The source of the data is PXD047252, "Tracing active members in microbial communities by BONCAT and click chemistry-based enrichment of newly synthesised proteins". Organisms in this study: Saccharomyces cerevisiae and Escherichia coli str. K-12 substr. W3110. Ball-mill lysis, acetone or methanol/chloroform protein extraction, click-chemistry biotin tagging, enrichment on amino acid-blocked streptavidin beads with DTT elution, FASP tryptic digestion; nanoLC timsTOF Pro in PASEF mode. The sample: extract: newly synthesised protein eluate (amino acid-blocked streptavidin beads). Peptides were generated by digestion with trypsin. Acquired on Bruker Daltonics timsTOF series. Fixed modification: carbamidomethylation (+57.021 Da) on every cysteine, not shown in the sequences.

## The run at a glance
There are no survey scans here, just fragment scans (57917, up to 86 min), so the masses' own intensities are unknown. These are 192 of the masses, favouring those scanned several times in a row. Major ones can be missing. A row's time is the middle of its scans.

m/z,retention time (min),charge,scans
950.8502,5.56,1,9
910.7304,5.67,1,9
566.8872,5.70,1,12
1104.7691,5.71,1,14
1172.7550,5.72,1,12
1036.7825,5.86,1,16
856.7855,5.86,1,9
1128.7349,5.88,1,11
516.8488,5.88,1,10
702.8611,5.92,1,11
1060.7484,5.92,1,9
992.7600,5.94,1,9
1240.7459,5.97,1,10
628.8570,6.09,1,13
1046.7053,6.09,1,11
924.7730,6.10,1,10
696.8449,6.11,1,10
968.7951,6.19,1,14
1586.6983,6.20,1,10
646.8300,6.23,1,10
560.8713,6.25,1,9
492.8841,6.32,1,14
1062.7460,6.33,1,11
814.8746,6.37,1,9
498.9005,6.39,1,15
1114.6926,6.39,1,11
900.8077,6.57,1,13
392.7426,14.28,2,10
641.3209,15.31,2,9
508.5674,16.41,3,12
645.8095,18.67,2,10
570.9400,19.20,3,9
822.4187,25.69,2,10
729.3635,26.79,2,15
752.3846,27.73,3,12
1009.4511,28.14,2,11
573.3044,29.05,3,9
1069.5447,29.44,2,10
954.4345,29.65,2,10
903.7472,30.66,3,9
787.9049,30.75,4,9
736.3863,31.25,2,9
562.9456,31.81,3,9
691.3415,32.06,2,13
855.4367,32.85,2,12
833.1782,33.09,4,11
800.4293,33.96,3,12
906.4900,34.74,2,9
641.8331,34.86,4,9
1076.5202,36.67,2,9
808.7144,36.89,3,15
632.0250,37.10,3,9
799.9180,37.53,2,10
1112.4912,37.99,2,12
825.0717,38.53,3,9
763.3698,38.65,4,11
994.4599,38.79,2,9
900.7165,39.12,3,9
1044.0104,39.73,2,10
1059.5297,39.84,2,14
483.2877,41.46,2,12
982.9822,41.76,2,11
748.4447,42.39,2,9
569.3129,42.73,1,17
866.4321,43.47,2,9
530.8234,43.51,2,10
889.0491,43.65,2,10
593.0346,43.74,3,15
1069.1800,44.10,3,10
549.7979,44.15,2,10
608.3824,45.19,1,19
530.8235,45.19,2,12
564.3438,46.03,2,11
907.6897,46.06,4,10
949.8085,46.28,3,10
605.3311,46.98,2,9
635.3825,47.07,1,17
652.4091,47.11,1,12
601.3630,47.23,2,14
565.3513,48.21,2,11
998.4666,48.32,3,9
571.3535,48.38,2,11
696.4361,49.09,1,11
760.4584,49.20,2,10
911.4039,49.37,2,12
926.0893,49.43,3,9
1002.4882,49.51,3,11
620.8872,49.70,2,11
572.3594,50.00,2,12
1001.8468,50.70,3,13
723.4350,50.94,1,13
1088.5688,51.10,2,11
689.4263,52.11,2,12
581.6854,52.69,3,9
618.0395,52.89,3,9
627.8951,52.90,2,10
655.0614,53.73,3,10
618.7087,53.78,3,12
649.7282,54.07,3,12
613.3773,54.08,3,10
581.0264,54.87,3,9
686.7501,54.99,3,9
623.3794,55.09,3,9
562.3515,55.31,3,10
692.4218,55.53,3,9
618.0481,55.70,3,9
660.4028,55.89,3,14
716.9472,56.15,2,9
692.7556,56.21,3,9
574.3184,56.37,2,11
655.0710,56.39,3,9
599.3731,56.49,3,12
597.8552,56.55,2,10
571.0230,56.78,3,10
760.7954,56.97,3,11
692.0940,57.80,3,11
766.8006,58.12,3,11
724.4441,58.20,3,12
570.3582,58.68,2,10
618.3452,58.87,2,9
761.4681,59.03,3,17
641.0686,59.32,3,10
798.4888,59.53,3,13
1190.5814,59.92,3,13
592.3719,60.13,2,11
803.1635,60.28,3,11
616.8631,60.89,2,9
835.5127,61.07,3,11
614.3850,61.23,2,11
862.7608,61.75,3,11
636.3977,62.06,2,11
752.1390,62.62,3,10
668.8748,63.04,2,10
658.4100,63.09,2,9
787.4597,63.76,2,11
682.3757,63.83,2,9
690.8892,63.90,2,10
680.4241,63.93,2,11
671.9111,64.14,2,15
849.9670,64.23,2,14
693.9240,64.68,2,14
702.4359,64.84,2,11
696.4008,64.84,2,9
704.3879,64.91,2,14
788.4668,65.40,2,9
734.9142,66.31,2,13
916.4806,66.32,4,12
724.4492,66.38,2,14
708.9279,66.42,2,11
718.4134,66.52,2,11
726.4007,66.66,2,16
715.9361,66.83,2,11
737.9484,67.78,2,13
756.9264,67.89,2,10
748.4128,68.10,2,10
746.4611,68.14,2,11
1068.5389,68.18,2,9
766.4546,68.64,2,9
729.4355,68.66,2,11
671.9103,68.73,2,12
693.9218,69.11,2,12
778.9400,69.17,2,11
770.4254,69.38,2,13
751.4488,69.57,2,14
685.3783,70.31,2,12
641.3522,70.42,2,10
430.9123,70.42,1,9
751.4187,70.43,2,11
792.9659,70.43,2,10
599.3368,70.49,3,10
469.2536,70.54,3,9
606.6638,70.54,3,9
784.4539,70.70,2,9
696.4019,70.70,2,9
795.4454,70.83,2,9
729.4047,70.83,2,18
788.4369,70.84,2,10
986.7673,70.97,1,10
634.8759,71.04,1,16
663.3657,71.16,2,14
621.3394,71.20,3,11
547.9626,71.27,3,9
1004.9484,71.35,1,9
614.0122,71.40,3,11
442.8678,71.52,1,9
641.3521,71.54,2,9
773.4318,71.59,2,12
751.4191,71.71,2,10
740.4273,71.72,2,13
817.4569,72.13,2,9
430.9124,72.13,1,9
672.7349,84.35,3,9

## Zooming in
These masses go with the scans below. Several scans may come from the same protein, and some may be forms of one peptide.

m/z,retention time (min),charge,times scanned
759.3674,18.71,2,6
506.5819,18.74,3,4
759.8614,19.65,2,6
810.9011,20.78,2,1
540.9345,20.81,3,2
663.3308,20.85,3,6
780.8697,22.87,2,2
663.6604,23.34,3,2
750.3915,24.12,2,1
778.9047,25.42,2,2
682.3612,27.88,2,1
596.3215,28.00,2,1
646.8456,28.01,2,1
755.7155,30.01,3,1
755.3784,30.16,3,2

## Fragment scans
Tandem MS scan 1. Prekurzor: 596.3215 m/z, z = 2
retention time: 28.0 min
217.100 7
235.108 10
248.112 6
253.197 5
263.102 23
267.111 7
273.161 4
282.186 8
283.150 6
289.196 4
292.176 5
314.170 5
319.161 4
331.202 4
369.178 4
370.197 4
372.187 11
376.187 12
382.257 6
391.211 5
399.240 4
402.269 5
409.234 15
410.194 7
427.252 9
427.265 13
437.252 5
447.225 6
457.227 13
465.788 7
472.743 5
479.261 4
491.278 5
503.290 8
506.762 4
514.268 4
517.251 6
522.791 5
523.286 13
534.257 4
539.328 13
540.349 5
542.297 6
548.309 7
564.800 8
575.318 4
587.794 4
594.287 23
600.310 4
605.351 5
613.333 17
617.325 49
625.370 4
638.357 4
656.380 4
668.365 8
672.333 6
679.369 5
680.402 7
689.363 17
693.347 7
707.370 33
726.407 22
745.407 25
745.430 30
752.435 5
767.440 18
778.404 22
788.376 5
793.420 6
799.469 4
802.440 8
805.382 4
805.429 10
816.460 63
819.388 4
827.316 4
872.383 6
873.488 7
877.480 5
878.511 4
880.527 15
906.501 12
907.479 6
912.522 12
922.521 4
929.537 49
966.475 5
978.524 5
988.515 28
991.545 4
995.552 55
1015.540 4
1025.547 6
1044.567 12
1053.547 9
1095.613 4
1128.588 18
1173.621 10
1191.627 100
Assignments: [(319.161, "y3"), (503.290, "y5"), (617.325, "y6"), (745.430, "y7"), (816.460, "y8"), (929.537, "y9"), (1044.567, "y10"), (522.791, "y10++"), (263.102, "b2"), (376.187, "b3"), (447.225, "b4"), (575.318, "b5"), (689.363, "b6"), (802.440, "b7"), (873.488, "b8"), (437.252, "b8++"), (988.515, "b9"), (372.187, "y4-H2O"), (600.310, "y6-NH3"), (912.522, "y9-NH3"), (672.333, "b6-NH3"), (514.268, "b10-H2O++"), (235.108, "a2"), (427.265, "internal-LAKN")]
Leading candidate: FDLAKNLADGK
ID confidence: confident, 99%
From: D-galactose/methyl-galactoside binding periplasmic protein MglB (mglB, P0AEE5)

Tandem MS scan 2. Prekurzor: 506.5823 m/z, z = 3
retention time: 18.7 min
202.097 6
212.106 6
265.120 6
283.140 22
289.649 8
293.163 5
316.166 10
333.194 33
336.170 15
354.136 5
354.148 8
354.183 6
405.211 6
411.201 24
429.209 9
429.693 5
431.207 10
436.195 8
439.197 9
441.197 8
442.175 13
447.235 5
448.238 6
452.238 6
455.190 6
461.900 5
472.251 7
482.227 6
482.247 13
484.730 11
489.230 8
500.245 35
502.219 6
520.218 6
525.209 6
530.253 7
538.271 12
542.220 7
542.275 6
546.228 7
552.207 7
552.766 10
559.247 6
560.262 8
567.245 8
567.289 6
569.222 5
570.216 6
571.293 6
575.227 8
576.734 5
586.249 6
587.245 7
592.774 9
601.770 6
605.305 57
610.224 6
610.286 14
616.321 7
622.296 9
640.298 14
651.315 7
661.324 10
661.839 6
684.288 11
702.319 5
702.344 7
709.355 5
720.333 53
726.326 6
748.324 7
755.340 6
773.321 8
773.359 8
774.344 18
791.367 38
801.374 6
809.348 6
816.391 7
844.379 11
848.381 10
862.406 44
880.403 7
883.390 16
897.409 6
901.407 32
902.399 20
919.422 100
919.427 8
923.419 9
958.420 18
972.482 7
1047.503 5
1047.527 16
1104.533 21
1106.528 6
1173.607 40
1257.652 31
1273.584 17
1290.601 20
Assignments: [(333.194, "y2"), (447.235, "y3"), (605.305, "y5"), (720.333, "y6"), (791.367, "y7"), (862.406, "y8"), (919.427, "y9"), (1047.527, "y10"), (1104.533, "y11"), (552.766, "y11++"), (610.286, "y12++"), (1290.601, "y13"), (702.344, "y14++"), (316.166, "y2-NH3"), (702.319, "y6-H2O"), (773.359, "y7-H2O"), (774.344, "y7-NH3"), (844.379, "y8-H2O"), (901.407, "y9-H2O"), (902.399, "y9-NH3"), (601.770, "y12-NH3++"), (1273.584, "y13-NH3"), (709.355, "b8-H2O")]
Leading candidate: NLADGKGAADGTNWK
ID confidence: confident, 99%
From: D-galactose/methyl-galactoside binding periplasmic protein MglB (mglB, P0AEE5)

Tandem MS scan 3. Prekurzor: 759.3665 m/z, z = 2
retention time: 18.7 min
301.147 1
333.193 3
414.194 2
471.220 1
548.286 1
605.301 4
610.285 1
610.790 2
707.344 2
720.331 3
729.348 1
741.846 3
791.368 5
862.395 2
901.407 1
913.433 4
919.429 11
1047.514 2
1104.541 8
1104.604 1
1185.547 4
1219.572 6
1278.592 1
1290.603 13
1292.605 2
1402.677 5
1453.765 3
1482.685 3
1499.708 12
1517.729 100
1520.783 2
Same neutral mass as scan 2, at another charge and at about the same time. The peaks in common include scan 2's y6, y7, y8, y9, y10, y11, y12++ and y13.
Assignments: [(333.193, "y2"), (548.286, "y4"), (605.301, "y5"), (720.331, "y6"), (791.368, "y7"), (862.395, "y8"), (919.429, "y9"), (1047.514, "y10"), (1104.541, "y11"), (1219.572, "y12"), (610.285, "y12++"), (1290.603, "y13"), (414.194, "b4"), (471.220, "b5"), (913.433, "b10"), (1185.547, "b13"), (901.407, "y9-H2O"), (1517.729, "p")]
Leading candidate: NLADGKGAADGTNWK
ID confidence: confident, 99%
From: D-galactose/methyl-galactoside binding periplasmic protein MglB (mglB, P0AEE5)

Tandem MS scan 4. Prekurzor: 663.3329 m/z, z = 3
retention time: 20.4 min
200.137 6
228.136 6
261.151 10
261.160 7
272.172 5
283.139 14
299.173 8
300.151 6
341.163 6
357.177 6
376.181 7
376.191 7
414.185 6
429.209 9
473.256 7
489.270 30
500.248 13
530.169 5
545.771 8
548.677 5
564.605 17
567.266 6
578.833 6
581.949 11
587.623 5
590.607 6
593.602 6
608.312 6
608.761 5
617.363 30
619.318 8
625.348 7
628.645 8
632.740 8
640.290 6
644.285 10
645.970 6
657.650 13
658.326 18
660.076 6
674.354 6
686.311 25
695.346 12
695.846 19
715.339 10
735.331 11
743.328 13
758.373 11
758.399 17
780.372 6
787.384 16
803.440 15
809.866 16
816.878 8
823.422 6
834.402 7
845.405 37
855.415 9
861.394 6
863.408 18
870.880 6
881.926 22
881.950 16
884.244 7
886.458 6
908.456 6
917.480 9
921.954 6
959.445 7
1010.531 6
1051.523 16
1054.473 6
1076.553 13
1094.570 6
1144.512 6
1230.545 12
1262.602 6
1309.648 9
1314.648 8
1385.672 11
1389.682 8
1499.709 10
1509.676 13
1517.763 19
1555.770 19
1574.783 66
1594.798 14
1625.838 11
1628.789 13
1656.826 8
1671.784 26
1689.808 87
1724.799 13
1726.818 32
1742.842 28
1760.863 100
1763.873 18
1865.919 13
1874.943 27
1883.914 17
Against scan 2, this peptide measures about 470.25 Da heavier. Moved by the same mass: that scan's y2 to 803.440 (y6 here), y3 to 917.480 (y7 here), y9 to 1389.682 (y13 here), y10 to 1517.763 (y14 here), y11 to 1574.783 (y15 here).
Assignments: [(261.160, "y2"), (376.181, "y3"), (489.270, "y4"), (617.363, "y5"), (803.440, "y6"), (917.480, "y7"), (1389.682, "y13"), (695.346, "y13++"), (1517.763, "y14"), (1574.783, "y15"), (1689.808, "y16"), (845.405, "y16++"), (1760.863, "y17"), (587.623, "y17+++"), (228.136, "b2"), (299.173, "b3"), (686.311, "b14++"), (1499.709, "b15"), (1314.648, "y12-H2O"), (658.326, "y12-NH3++"), (1671.784, "y16-H2O"), (1742.842, "y17-H2O"), (1054.473, "b12-NH3"), (1594.798, "b16-H2O"), (855.415, "b17-H2O++"), (200.137, "a2"), (657.650, "p-NH3+++"), (357.177, "internal-LADG"), (695.846, "y13++ iso1")]
Leading candidate: NLADGKGAADGTNWKIDNK
ID confidence: confident, 99%
From: D-galactose/methyl-galactoside binding periplasmic protein MglB (mglB, P0AEE5)

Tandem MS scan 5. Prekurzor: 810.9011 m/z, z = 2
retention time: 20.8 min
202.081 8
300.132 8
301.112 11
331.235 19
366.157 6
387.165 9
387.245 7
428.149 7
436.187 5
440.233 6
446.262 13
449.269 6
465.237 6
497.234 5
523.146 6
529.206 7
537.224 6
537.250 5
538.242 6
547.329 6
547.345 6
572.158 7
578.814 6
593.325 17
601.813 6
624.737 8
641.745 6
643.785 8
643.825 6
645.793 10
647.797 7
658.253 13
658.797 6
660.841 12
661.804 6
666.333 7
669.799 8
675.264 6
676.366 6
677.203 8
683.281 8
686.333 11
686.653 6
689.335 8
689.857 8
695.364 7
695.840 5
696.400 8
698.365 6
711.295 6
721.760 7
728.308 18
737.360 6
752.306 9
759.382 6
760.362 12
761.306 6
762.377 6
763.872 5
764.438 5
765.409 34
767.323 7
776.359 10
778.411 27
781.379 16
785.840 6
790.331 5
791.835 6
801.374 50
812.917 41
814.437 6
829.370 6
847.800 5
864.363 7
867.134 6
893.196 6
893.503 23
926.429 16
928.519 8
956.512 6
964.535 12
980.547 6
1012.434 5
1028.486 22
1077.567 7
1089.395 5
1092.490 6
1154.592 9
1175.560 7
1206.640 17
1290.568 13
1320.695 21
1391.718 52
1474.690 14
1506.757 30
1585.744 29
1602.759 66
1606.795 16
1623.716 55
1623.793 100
Assignments: [(331.235, "y3"), (446.262, "y4"), (593.325, "y5"), (765.409, "y7"), (893.503, "y8"), (964.535, "y9"), (1206.640, "y11"), (1320.695, "y12"), (660.841, "y12++"), (1391.718, "y13"), (1506.757, "y14"), (301.112, "b3"), (529.206, "b5"), (728.308, "b7"), (1028.486, "b10"), (1175.560, "b11"), (1290.568, "b12"), (645.793, "b12++"), (1474.690, "b14"), (676.366, "y6-H2O"), (202.081, "a2"), (300.132, "internal-ANN")]
Leading candidate: NDANNQAKATFDLAK
ID confidence: confident, 99%
From: D-galactose/methyl-galactoside binding periplasmic protein MglB (mglB, P0AEE5)

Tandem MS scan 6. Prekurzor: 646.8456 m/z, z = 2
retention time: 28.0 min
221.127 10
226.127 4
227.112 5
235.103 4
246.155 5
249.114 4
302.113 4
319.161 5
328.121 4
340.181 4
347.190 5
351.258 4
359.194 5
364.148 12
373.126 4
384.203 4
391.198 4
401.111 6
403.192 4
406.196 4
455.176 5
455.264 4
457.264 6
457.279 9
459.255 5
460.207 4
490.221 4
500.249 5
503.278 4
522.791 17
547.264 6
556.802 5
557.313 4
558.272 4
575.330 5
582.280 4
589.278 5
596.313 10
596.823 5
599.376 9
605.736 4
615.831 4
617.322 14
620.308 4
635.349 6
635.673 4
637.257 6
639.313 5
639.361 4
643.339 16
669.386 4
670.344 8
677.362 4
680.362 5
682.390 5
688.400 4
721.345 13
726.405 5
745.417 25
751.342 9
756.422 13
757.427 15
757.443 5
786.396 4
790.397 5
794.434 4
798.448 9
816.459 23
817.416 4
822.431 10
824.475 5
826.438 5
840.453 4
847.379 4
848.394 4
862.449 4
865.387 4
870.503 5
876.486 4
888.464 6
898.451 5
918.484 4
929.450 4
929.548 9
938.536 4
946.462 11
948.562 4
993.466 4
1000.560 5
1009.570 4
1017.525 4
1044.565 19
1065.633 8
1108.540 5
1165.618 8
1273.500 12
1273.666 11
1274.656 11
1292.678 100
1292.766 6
Relative to scan 1, this peptide measures about 101.05 Da heavier. Shared peaks include that scan's y3, y5, y6, y7, y8, y9, y10 and y10++. Moved by the same mass: that scan's b2 to 364.148 (b3 here), b6 to 790.397 (b7 here).
Assignments: [(319.161, "y3"), (503.278, "y5"), (617.322, "y6"), (745.417, "y7"), (816.459, "y8"), (929.548, "y9"), (1044.565, "y10"), (522.791, "y10++"), (596.313, "y11++"), (364.148, "b3"), (790.397, "b7"), (798.448, "y8-H2O"), (221.127, "a2"), (1292.678, "p")]
Leading candidate: TFDLAKNLADGK
ID confidence: confident, 99%
From: D-galactose/methyl-galactoside binding periplasmic protein MglB (mglB, P0AEE5)

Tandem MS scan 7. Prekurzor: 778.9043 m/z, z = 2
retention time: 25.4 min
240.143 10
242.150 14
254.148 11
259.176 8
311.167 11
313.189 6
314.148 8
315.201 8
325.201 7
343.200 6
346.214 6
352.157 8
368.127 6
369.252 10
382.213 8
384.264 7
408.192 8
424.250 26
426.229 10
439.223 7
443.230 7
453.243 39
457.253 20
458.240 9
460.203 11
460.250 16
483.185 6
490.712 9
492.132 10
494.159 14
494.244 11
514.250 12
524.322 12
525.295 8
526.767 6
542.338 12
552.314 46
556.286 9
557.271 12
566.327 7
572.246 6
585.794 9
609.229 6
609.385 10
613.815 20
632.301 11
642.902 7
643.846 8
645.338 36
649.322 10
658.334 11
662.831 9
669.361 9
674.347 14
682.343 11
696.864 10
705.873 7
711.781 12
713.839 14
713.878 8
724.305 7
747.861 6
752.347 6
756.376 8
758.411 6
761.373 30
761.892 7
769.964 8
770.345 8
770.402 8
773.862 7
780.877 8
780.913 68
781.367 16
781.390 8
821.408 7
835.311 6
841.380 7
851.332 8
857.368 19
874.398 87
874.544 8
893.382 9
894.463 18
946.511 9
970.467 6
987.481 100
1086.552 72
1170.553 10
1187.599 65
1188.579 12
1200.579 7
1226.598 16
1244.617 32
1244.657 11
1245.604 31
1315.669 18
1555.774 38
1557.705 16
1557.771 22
Assignments: [(346.214, "y3"), (460.250, "y4"), (645.338, "y6"), (874.398, "y8"), (987.481, "y9"), (494.244, "y9++"), (1086.552, "y10"), (1187.599, "y11"), (1244.617, "y12"), (1315.669, "y13"), (658.334, "y13++"), (242.150, "b3"), (313.189, "b4"), (443.230, "y4-NH3"), (557.271, "y5-NH3"), (857.368, "y8-NH3"), (970.467, "y9-NH3"), (585.794, "y11-NH3++"), (1226.598, "y12-H2O"), (613.815, "y12-H2O++"), (649.322, "y13-H2O++"), (705.873, "y14-H2O++"), (453.243, "b6-H2O"), (552.314, "b7-H2O"), (894.463, "b10-H2O"), (770.402, "p-NH3++"), (314.148, "internal-NQA"), (343.200, "internal-LAGT")]
Leading candidate: GALAGTVLNDANNQAK
ID confidence: confident, 99%
From: D-galactose/methyl-galactoside binding periplasmic protein MglB (mglB, P0AEE5)

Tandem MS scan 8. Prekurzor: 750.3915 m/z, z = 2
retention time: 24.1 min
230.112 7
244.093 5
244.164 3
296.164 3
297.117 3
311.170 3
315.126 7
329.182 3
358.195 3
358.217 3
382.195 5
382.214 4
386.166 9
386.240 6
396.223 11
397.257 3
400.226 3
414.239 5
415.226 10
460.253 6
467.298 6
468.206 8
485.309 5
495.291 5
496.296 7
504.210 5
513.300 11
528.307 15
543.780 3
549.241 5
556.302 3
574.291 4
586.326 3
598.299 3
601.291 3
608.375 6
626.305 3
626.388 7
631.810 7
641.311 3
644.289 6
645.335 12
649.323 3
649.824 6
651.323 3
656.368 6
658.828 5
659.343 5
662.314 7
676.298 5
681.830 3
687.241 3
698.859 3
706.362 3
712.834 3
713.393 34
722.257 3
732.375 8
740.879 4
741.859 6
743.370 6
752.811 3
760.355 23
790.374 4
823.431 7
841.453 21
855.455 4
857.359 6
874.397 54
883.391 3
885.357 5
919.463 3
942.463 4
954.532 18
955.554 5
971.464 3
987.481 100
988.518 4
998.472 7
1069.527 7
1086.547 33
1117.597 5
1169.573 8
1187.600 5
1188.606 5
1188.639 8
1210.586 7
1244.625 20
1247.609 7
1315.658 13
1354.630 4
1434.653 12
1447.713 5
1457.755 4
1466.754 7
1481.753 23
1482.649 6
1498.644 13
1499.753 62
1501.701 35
Compared with scan 7, the neutral mass is about 57.03 Da lighter. Recurring here: that scan's y4, y6, y8, y9, y10, y11, y12 and y13.
Assignments: [(460.253, "y4"), (574.291, "y5"), (645.335, "y6"), (760.355, "y7"), (874.397, "y8"), (987.481, "y9"), (1086.547, "y10"), (543.780, "y10++"), (1187.600, "y11"), (1244.625, "y12"), (1315.658, "y13"), (414.239, "b5"), (513.300, "b6"), (626.388, "b7"), (855.455, "b9"), (329.182, "y3-NH3"), (857.359, "y8-NH3"), (1069.527, "y10-NH3"), (1169.573, "y11-H2O"), (649.323, "y13-H2O++"), (649.824, "y13-NH3++"), (706.362, "y14-NH3++"), (396.223, "b5-H2O"), (495.291, "b6-H2O"), (608.375, "b7-H2O"), (386.240, "a5"), (485.309, "a6"), (230.112, "internal-AGT"), (1188.606, "y11 iso1")]
Leading candidate: ALAGTVLNDANNQAK
ID confidence: confident, 99%
From: D-galactose/methyl-galactoside binding periplasmic protein MglB (mglB, P0AEE5)

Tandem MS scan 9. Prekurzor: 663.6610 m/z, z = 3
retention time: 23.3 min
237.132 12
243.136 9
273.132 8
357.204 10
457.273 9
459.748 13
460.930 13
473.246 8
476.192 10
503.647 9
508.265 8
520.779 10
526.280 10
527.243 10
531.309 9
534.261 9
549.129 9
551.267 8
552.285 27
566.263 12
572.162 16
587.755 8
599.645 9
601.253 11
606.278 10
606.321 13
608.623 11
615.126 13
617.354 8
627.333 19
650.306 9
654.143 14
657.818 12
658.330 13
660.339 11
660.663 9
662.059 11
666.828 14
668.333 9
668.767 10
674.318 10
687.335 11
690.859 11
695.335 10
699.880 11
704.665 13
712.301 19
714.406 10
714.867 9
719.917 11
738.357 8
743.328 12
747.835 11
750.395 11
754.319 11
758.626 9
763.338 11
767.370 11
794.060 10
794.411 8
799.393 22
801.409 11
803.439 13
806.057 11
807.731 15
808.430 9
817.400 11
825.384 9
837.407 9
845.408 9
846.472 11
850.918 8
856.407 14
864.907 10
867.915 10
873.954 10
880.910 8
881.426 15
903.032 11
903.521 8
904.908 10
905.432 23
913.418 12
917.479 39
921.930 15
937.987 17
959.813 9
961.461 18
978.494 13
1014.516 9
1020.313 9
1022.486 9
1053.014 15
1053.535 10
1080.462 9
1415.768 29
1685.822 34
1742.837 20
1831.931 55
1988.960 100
Compared with scan 4, this peptide measures about 0.98 Da heavier. Shared peaks include scan 4's y5, y6, y7, y13++ and y16++.
Assignments: [(617.354, "y5"), (803.439, "y6"), (917.479, "y7"), (666.828, "y12++"), (695.335, "y13++"), (845.408, "y16++"), (799.393, "b9"), (864.907, "b17++"), (921.930, "b18++"), (657.818, "y12-H2O++"), (1742.837, "y17-H2O"), (913.418, "b18-NH3++"), (1988.960, "p")]
Leading candidate: N[Deamidated]LADGKGAADGTNWKIDNK
ID confidence: fairly confident, 90%
From: D-galactose/methyl-galactoside binding periplasmic protein MglB (mglB, P0AEE5)

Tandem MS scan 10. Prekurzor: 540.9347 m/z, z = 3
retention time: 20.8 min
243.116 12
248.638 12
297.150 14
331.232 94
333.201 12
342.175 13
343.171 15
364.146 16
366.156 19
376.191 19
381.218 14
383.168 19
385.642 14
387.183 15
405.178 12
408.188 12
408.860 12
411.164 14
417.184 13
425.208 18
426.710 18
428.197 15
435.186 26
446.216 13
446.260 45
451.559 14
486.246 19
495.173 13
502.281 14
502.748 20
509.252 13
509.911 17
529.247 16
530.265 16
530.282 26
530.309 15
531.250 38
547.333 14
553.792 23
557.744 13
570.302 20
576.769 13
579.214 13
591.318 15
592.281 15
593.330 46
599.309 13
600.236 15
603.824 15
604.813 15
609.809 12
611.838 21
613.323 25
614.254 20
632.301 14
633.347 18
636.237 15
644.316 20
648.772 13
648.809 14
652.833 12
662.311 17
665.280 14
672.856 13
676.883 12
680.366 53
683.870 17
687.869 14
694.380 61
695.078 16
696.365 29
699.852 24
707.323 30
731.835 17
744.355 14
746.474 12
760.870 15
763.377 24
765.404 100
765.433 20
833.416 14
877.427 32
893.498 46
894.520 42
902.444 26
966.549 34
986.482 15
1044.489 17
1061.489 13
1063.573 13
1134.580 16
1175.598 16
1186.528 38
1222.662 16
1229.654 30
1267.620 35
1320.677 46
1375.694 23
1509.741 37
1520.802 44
The same neutral mass as scan 5, at another charge and at about the same time. The peaks in common include that scan's y3, y4, y5, y7, y8 and y12.
Assignments: [(331.232, "y3"), (446.260, "y4"), (593.330, "y5"), (694.380, "y6"), (765.404, "y7"), (893.498, "y8"), (603.824, "y11++"), (1320.677, "y12"), (696.365, "y13++"), (364.146, "internal-TFD"), (435.186, "internal-ATFD")]
Leading candidate: NDANNQAKATFDLAK
ID confidence: confident, 99%
From: D-galactose/methyl-galactoside binding periplasmic protein MglB (mglB, P0AEE5)

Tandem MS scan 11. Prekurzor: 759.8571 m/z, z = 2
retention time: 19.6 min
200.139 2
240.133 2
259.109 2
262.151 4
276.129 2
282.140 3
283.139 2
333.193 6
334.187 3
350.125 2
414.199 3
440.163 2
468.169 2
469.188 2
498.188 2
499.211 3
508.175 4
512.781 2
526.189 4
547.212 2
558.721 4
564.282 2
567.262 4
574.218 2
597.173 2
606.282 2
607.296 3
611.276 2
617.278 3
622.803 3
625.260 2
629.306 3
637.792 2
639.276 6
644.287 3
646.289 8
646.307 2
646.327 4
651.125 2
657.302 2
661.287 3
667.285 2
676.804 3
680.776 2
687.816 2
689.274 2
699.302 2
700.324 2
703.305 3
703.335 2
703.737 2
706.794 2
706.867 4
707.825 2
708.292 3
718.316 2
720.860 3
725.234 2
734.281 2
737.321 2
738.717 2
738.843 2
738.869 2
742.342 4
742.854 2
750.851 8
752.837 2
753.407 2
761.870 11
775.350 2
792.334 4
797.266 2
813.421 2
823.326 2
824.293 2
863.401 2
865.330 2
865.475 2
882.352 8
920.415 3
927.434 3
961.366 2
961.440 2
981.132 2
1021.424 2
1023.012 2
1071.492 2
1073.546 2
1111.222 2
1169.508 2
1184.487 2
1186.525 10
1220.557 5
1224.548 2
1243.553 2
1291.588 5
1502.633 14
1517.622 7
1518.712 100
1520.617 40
Assignments: [(333.193, "y2"), (606.282, "y5"), (863.401, "y8"), (920.415, "y9"), (1220.557, "y12"), (1291.588, "y13"), (646.307, "y13++"), (414.199, "b4"), (1071.492, "b12"), (1186.525, "b13"), (703.305, "y6-H2O"), (637.792, "y13-NH3++"), (282.140, "b3-NH3"), (1169.508, "b13-NH3"), (200.139, "a2"), (750.851, "p-H2O++"), (1518.712, "p")]
Leading candidate: NLADGKGAADGTN[Deamidated]WK
ID confidence: tentative, 45%
From: D-galactose/methyl-galactoside binding periplasmic protein MglB (mglB, P0AEE5), if the peptide is right

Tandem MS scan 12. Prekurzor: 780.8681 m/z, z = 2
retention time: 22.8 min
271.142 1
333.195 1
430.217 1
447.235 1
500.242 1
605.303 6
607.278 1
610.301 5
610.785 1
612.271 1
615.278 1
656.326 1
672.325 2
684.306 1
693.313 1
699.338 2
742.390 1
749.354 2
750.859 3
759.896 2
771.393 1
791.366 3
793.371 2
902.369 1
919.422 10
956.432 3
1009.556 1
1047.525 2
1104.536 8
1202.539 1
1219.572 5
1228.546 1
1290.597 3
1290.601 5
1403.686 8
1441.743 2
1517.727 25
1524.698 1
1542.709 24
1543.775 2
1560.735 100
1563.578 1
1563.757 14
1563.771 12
Relative to scan 2, this peptide measures about 43.00 Da heavier. The peaks in common include scan 2's y3, y5, y7, y9, y10, y11, y12++ and y13.
Assignments: [(333.195, "y2"), (447.235, "y3"), (605.303, "y5"), (791.366, "y7"), (919.422, "y9"), (1047.525, "y10"), (1104.536, "y11"), (1219.572, "y12"), (610.301, "y12++"), (1290.601, "y13"), (1403.686, "y14"), (271.142, "b2"), (699.338, "b7"), (956.432, "b10"), (1228.546, "b13"), (1202.539, "y12-NH3"), (1560.735, "p")]
Leading candidate: [Carbamyl]-NLADGKGAADGTNWK
ID confidence: fairly confident, 90%
From: D-galactose/methyl-galactoside binding periplasmic protein MglB (mglB, P0AEE5)

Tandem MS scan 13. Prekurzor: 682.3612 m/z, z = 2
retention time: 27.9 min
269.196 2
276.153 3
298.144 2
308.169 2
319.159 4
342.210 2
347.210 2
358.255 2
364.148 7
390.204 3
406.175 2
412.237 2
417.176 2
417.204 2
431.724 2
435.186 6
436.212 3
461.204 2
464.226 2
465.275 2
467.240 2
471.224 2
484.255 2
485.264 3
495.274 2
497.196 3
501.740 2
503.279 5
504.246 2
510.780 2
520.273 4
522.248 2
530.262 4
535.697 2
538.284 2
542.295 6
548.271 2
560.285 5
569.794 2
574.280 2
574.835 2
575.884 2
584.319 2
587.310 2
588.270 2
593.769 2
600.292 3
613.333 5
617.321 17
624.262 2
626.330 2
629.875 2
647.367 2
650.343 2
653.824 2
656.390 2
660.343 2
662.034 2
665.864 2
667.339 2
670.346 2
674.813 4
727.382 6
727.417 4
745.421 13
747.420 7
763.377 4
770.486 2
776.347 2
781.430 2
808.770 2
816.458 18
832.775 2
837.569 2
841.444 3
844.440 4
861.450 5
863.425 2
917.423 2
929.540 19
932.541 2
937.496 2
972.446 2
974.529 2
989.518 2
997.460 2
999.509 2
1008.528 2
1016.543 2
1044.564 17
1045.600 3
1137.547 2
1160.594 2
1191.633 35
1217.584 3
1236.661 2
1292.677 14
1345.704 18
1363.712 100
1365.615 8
Compared with scan 6, the neutral mass is about 71.03 Da heavier. Shared peaks include scan 6's y3, y5, y6, y7, y8, y9 and y10. Moved by the same mass: that scan's b3 to 435.186 (b4 here).
Assignments: [(319.159, "y3"), (390.204, "y4"), (503.279, "y5"), (617.321, "y6"), (745.421, "y7"), (816.458, "y8"), (929.540, "y9"), (465.275, "y9++"), (1044.564, "y10"), (1191.633, "y11"), (1292.677, "y12"), (435.186, "b4"), (548.271, "b5"), (861.450, "b8"), (974.529, "b9"), (1160.594, "b11"), (485.264, "y5-H2O"), (600.292, "y6-NH3"), (727.417, "y7-H2O"), (587.310, "y11-H2O++"), (417.176, "b4-H2O"), (530.262, "b5-H2O"), (520.273, "a5"), (1363.712, "p"), (364.148, "internal-TFD")]
Leading candidate: ATFDLAKNLADGK
ID confidence: confident, 99%
From: D-galactose/methyl-galactoside binding periplasmic protein MglB (mglB, P0AEE5)

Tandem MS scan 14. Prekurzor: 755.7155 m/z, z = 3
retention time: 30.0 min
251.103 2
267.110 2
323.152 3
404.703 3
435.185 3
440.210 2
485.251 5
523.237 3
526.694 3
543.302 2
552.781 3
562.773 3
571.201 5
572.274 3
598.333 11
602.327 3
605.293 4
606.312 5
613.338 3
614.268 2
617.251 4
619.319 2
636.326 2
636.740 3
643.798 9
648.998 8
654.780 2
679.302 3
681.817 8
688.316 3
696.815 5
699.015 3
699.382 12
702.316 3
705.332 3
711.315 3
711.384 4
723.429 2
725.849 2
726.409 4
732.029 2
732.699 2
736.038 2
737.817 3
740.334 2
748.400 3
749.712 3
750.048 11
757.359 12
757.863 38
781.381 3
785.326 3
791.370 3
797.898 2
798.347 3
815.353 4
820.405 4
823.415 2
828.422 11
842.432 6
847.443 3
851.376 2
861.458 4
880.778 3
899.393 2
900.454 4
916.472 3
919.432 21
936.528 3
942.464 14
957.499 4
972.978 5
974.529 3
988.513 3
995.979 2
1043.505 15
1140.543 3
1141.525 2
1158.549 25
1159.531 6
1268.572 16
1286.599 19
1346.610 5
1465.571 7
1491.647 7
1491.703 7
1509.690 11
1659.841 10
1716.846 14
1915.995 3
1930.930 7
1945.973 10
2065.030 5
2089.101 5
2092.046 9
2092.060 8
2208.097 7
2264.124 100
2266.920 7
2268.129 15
Assignments: [(605.293, "y5"), (791.370, "y7"), (919.432, "y9"), (552.781, "y11++"), (823.415, "y16++"), (972.978, "y19++"), (648.998, "y19+++"), (2092.046, "y20"), (435.185, "b4"), (619.319, "b6"), (861.458, "b8"), (974.529, "b9"), (1659.841, "b17"), (1716.846, "b18"), (702.316, "y6-H2O"), (957.499, "b9-NH3"), (900.454, "b19-H2O++"), (749.712, "p-NH3+++"), (2264.124, "p"), (750.048, "p-NH3+++ iso1")]
Leading candidate: ATFDLAKNLADGKGAADGTNWK isolated at M+1
ID confidence: fairly confident, 90%
From: D-galactose/methyl-galactoside binding periplasmic protein MglB (mglB, P0AEE5)

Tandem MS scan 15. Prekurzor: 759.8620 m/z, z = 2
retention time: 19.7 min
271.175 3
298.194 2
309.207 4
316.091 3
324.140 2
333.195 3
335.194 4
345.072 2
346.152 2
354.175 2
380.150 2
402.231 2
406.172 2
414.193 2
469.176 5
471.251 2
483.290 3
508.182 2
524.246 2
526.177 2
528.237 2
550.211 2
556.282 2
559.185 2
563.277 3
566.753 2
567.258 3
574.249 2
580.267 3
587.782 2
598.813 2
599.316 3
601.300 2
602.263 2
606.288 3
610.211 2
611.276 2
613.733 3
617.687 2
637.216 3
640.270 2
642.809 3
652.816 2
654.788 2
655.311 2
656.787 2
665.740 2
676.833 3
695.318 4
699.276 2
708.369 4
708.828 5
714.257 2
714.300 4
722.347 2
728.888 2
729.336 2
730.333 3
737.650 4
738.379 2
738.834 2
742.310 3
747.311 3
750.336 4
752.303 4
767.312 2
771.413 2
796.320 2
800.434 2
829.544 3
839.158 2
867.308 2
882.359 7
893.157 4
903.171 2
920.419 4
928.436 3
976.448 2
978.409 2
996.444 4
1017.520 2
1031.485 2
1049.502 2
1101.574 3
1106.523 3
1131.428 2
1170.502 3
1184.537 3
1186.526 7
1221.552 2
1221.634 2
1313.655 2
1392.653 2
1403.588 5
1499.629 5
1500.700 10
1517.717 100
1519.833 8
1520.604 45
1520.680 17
Assignments: none
Leading candidate: unknown

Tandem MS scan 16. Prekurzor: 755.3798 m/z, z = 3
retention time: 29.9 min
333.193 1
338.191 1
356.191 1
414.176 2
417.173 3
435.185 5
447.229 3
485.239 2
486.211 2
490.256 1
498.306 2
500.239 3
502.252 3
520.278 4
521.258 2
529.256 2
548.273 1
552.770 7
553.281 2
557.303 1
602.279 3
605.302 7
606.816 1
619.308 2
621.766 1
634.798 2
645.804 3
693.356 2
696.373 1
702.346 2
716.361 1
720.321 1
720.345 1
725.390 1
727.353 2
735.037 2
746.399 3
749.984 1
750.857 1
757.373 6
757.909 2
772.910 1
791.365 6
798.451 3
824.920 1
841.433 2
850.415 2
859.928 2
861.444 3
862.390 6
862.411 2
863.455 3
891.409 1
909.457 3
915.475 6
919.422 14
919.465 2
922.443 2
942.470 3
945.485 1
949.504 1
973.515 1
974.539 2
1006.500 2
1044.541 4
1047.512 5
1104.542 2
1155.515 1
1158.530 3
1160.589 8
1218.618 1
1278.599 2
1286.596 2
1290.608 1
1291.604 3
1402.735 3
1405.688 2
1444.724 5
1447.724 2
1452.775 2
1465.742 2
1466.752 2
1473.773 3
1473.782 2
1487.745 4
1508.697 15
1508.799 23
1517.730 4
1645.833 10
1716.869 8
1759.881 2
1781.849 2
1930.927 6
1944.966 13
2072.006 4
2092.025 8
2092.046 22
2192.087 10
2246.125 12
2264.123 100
Against scan 2, this peptide measures about 746.39 Da heavier. Recurring here: that scan's y7, y8, y9, y10, y11, y11++, y13 and y14++.
Assignments: [(333.193, "y2"), (447.229, "y3"), (605.302, "y5"), (720.321, "y6"), (791.365, "y7"), (862.411, "y8"), (919.422, "y9"), (1047.512, "y10"), (1104.542, "y11"), (552.770, "y11++"), (1290.608, "y13"), (645.804, "y13++"), (702.346, "y14++"), (1517.730, "y15"), (1645.833, "y16"), (915.475, "y18++"), (1944.966, "y19"), (2092.046, "y20"), (435.185, "b4"), (548.273, "b5"), (619.308, "b6"), (861.444, "b8"), (974.539, "b9"), (1160.589, "b11"), (1402.735, "b14"), (1473.773, "b15"), (772.910, "b16++"), (1716.869, "b18"), (909.457, "b19++"), (750.857, "y15-NH3++"), (417.173, "b4-H2O"), (693.356, "b14-NH3++"), (850.415, "b18-NH3++"), (520.278, "a5"), (2264.123, "p")]
Leading candidate: ATFDLAKNLADGKGAADGTNWK
ID confidence: confident, 99%
From: D-galactose/methyl-galactoside binding periplasmic protein MglB (mglB, P0AEE5)

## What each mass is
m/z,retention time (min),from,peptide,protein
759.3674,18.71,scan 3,NLADGKGAADGTNWK,mglB
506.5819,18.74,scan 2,NLADGKGAADGTNWK,mglB
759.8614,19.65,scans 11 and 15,NLADGKGAADGTN[Deamidated]WK (only a guess),"mglB, if the peptide is right"
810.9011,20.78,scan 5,NDANNQAKATFDLAK,mglB
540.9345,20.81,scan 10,NDANNQAKATFDLAK,mglB
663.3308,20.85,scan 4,NLADGKGAADGTNWKIDNK,mglB
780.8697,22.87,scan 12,[Carbamyl]-NLADGKGAADGTNWK,mglB
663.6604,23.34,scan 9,N[Deamidated]LADGKGAADGTNWKIDNK,mglB
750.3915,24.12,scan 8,ALAGTVLNDANNQAK,mglB
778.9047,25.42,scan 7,GALAGTVLNDANNQAK,mglB
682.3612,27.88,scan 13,ATFDLAKNLADGK,mglB
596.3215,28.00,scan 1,FDLAKNLADGK,mglB
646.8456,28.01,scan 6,TFDLAKNLADGK,mglB
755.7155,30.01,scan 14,ATFDLAKNLADGKGAADGTNWK isolated at M+1,mglB
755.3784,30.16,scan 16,ATFDLAKNLADGKGAADGTNWK,mglB

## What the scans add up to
- Scans 1, 2, 3, 4, 5, 6, 7, 8, 9, 10, 12, 13, 14 and 16: 9 peptides of D-galactose/methyl-galactoside binding periplasmic protein MglB (mglB, P0AEE5). These scans cover residues 271-312 of its 332 residues. Scan 11 may belong here too.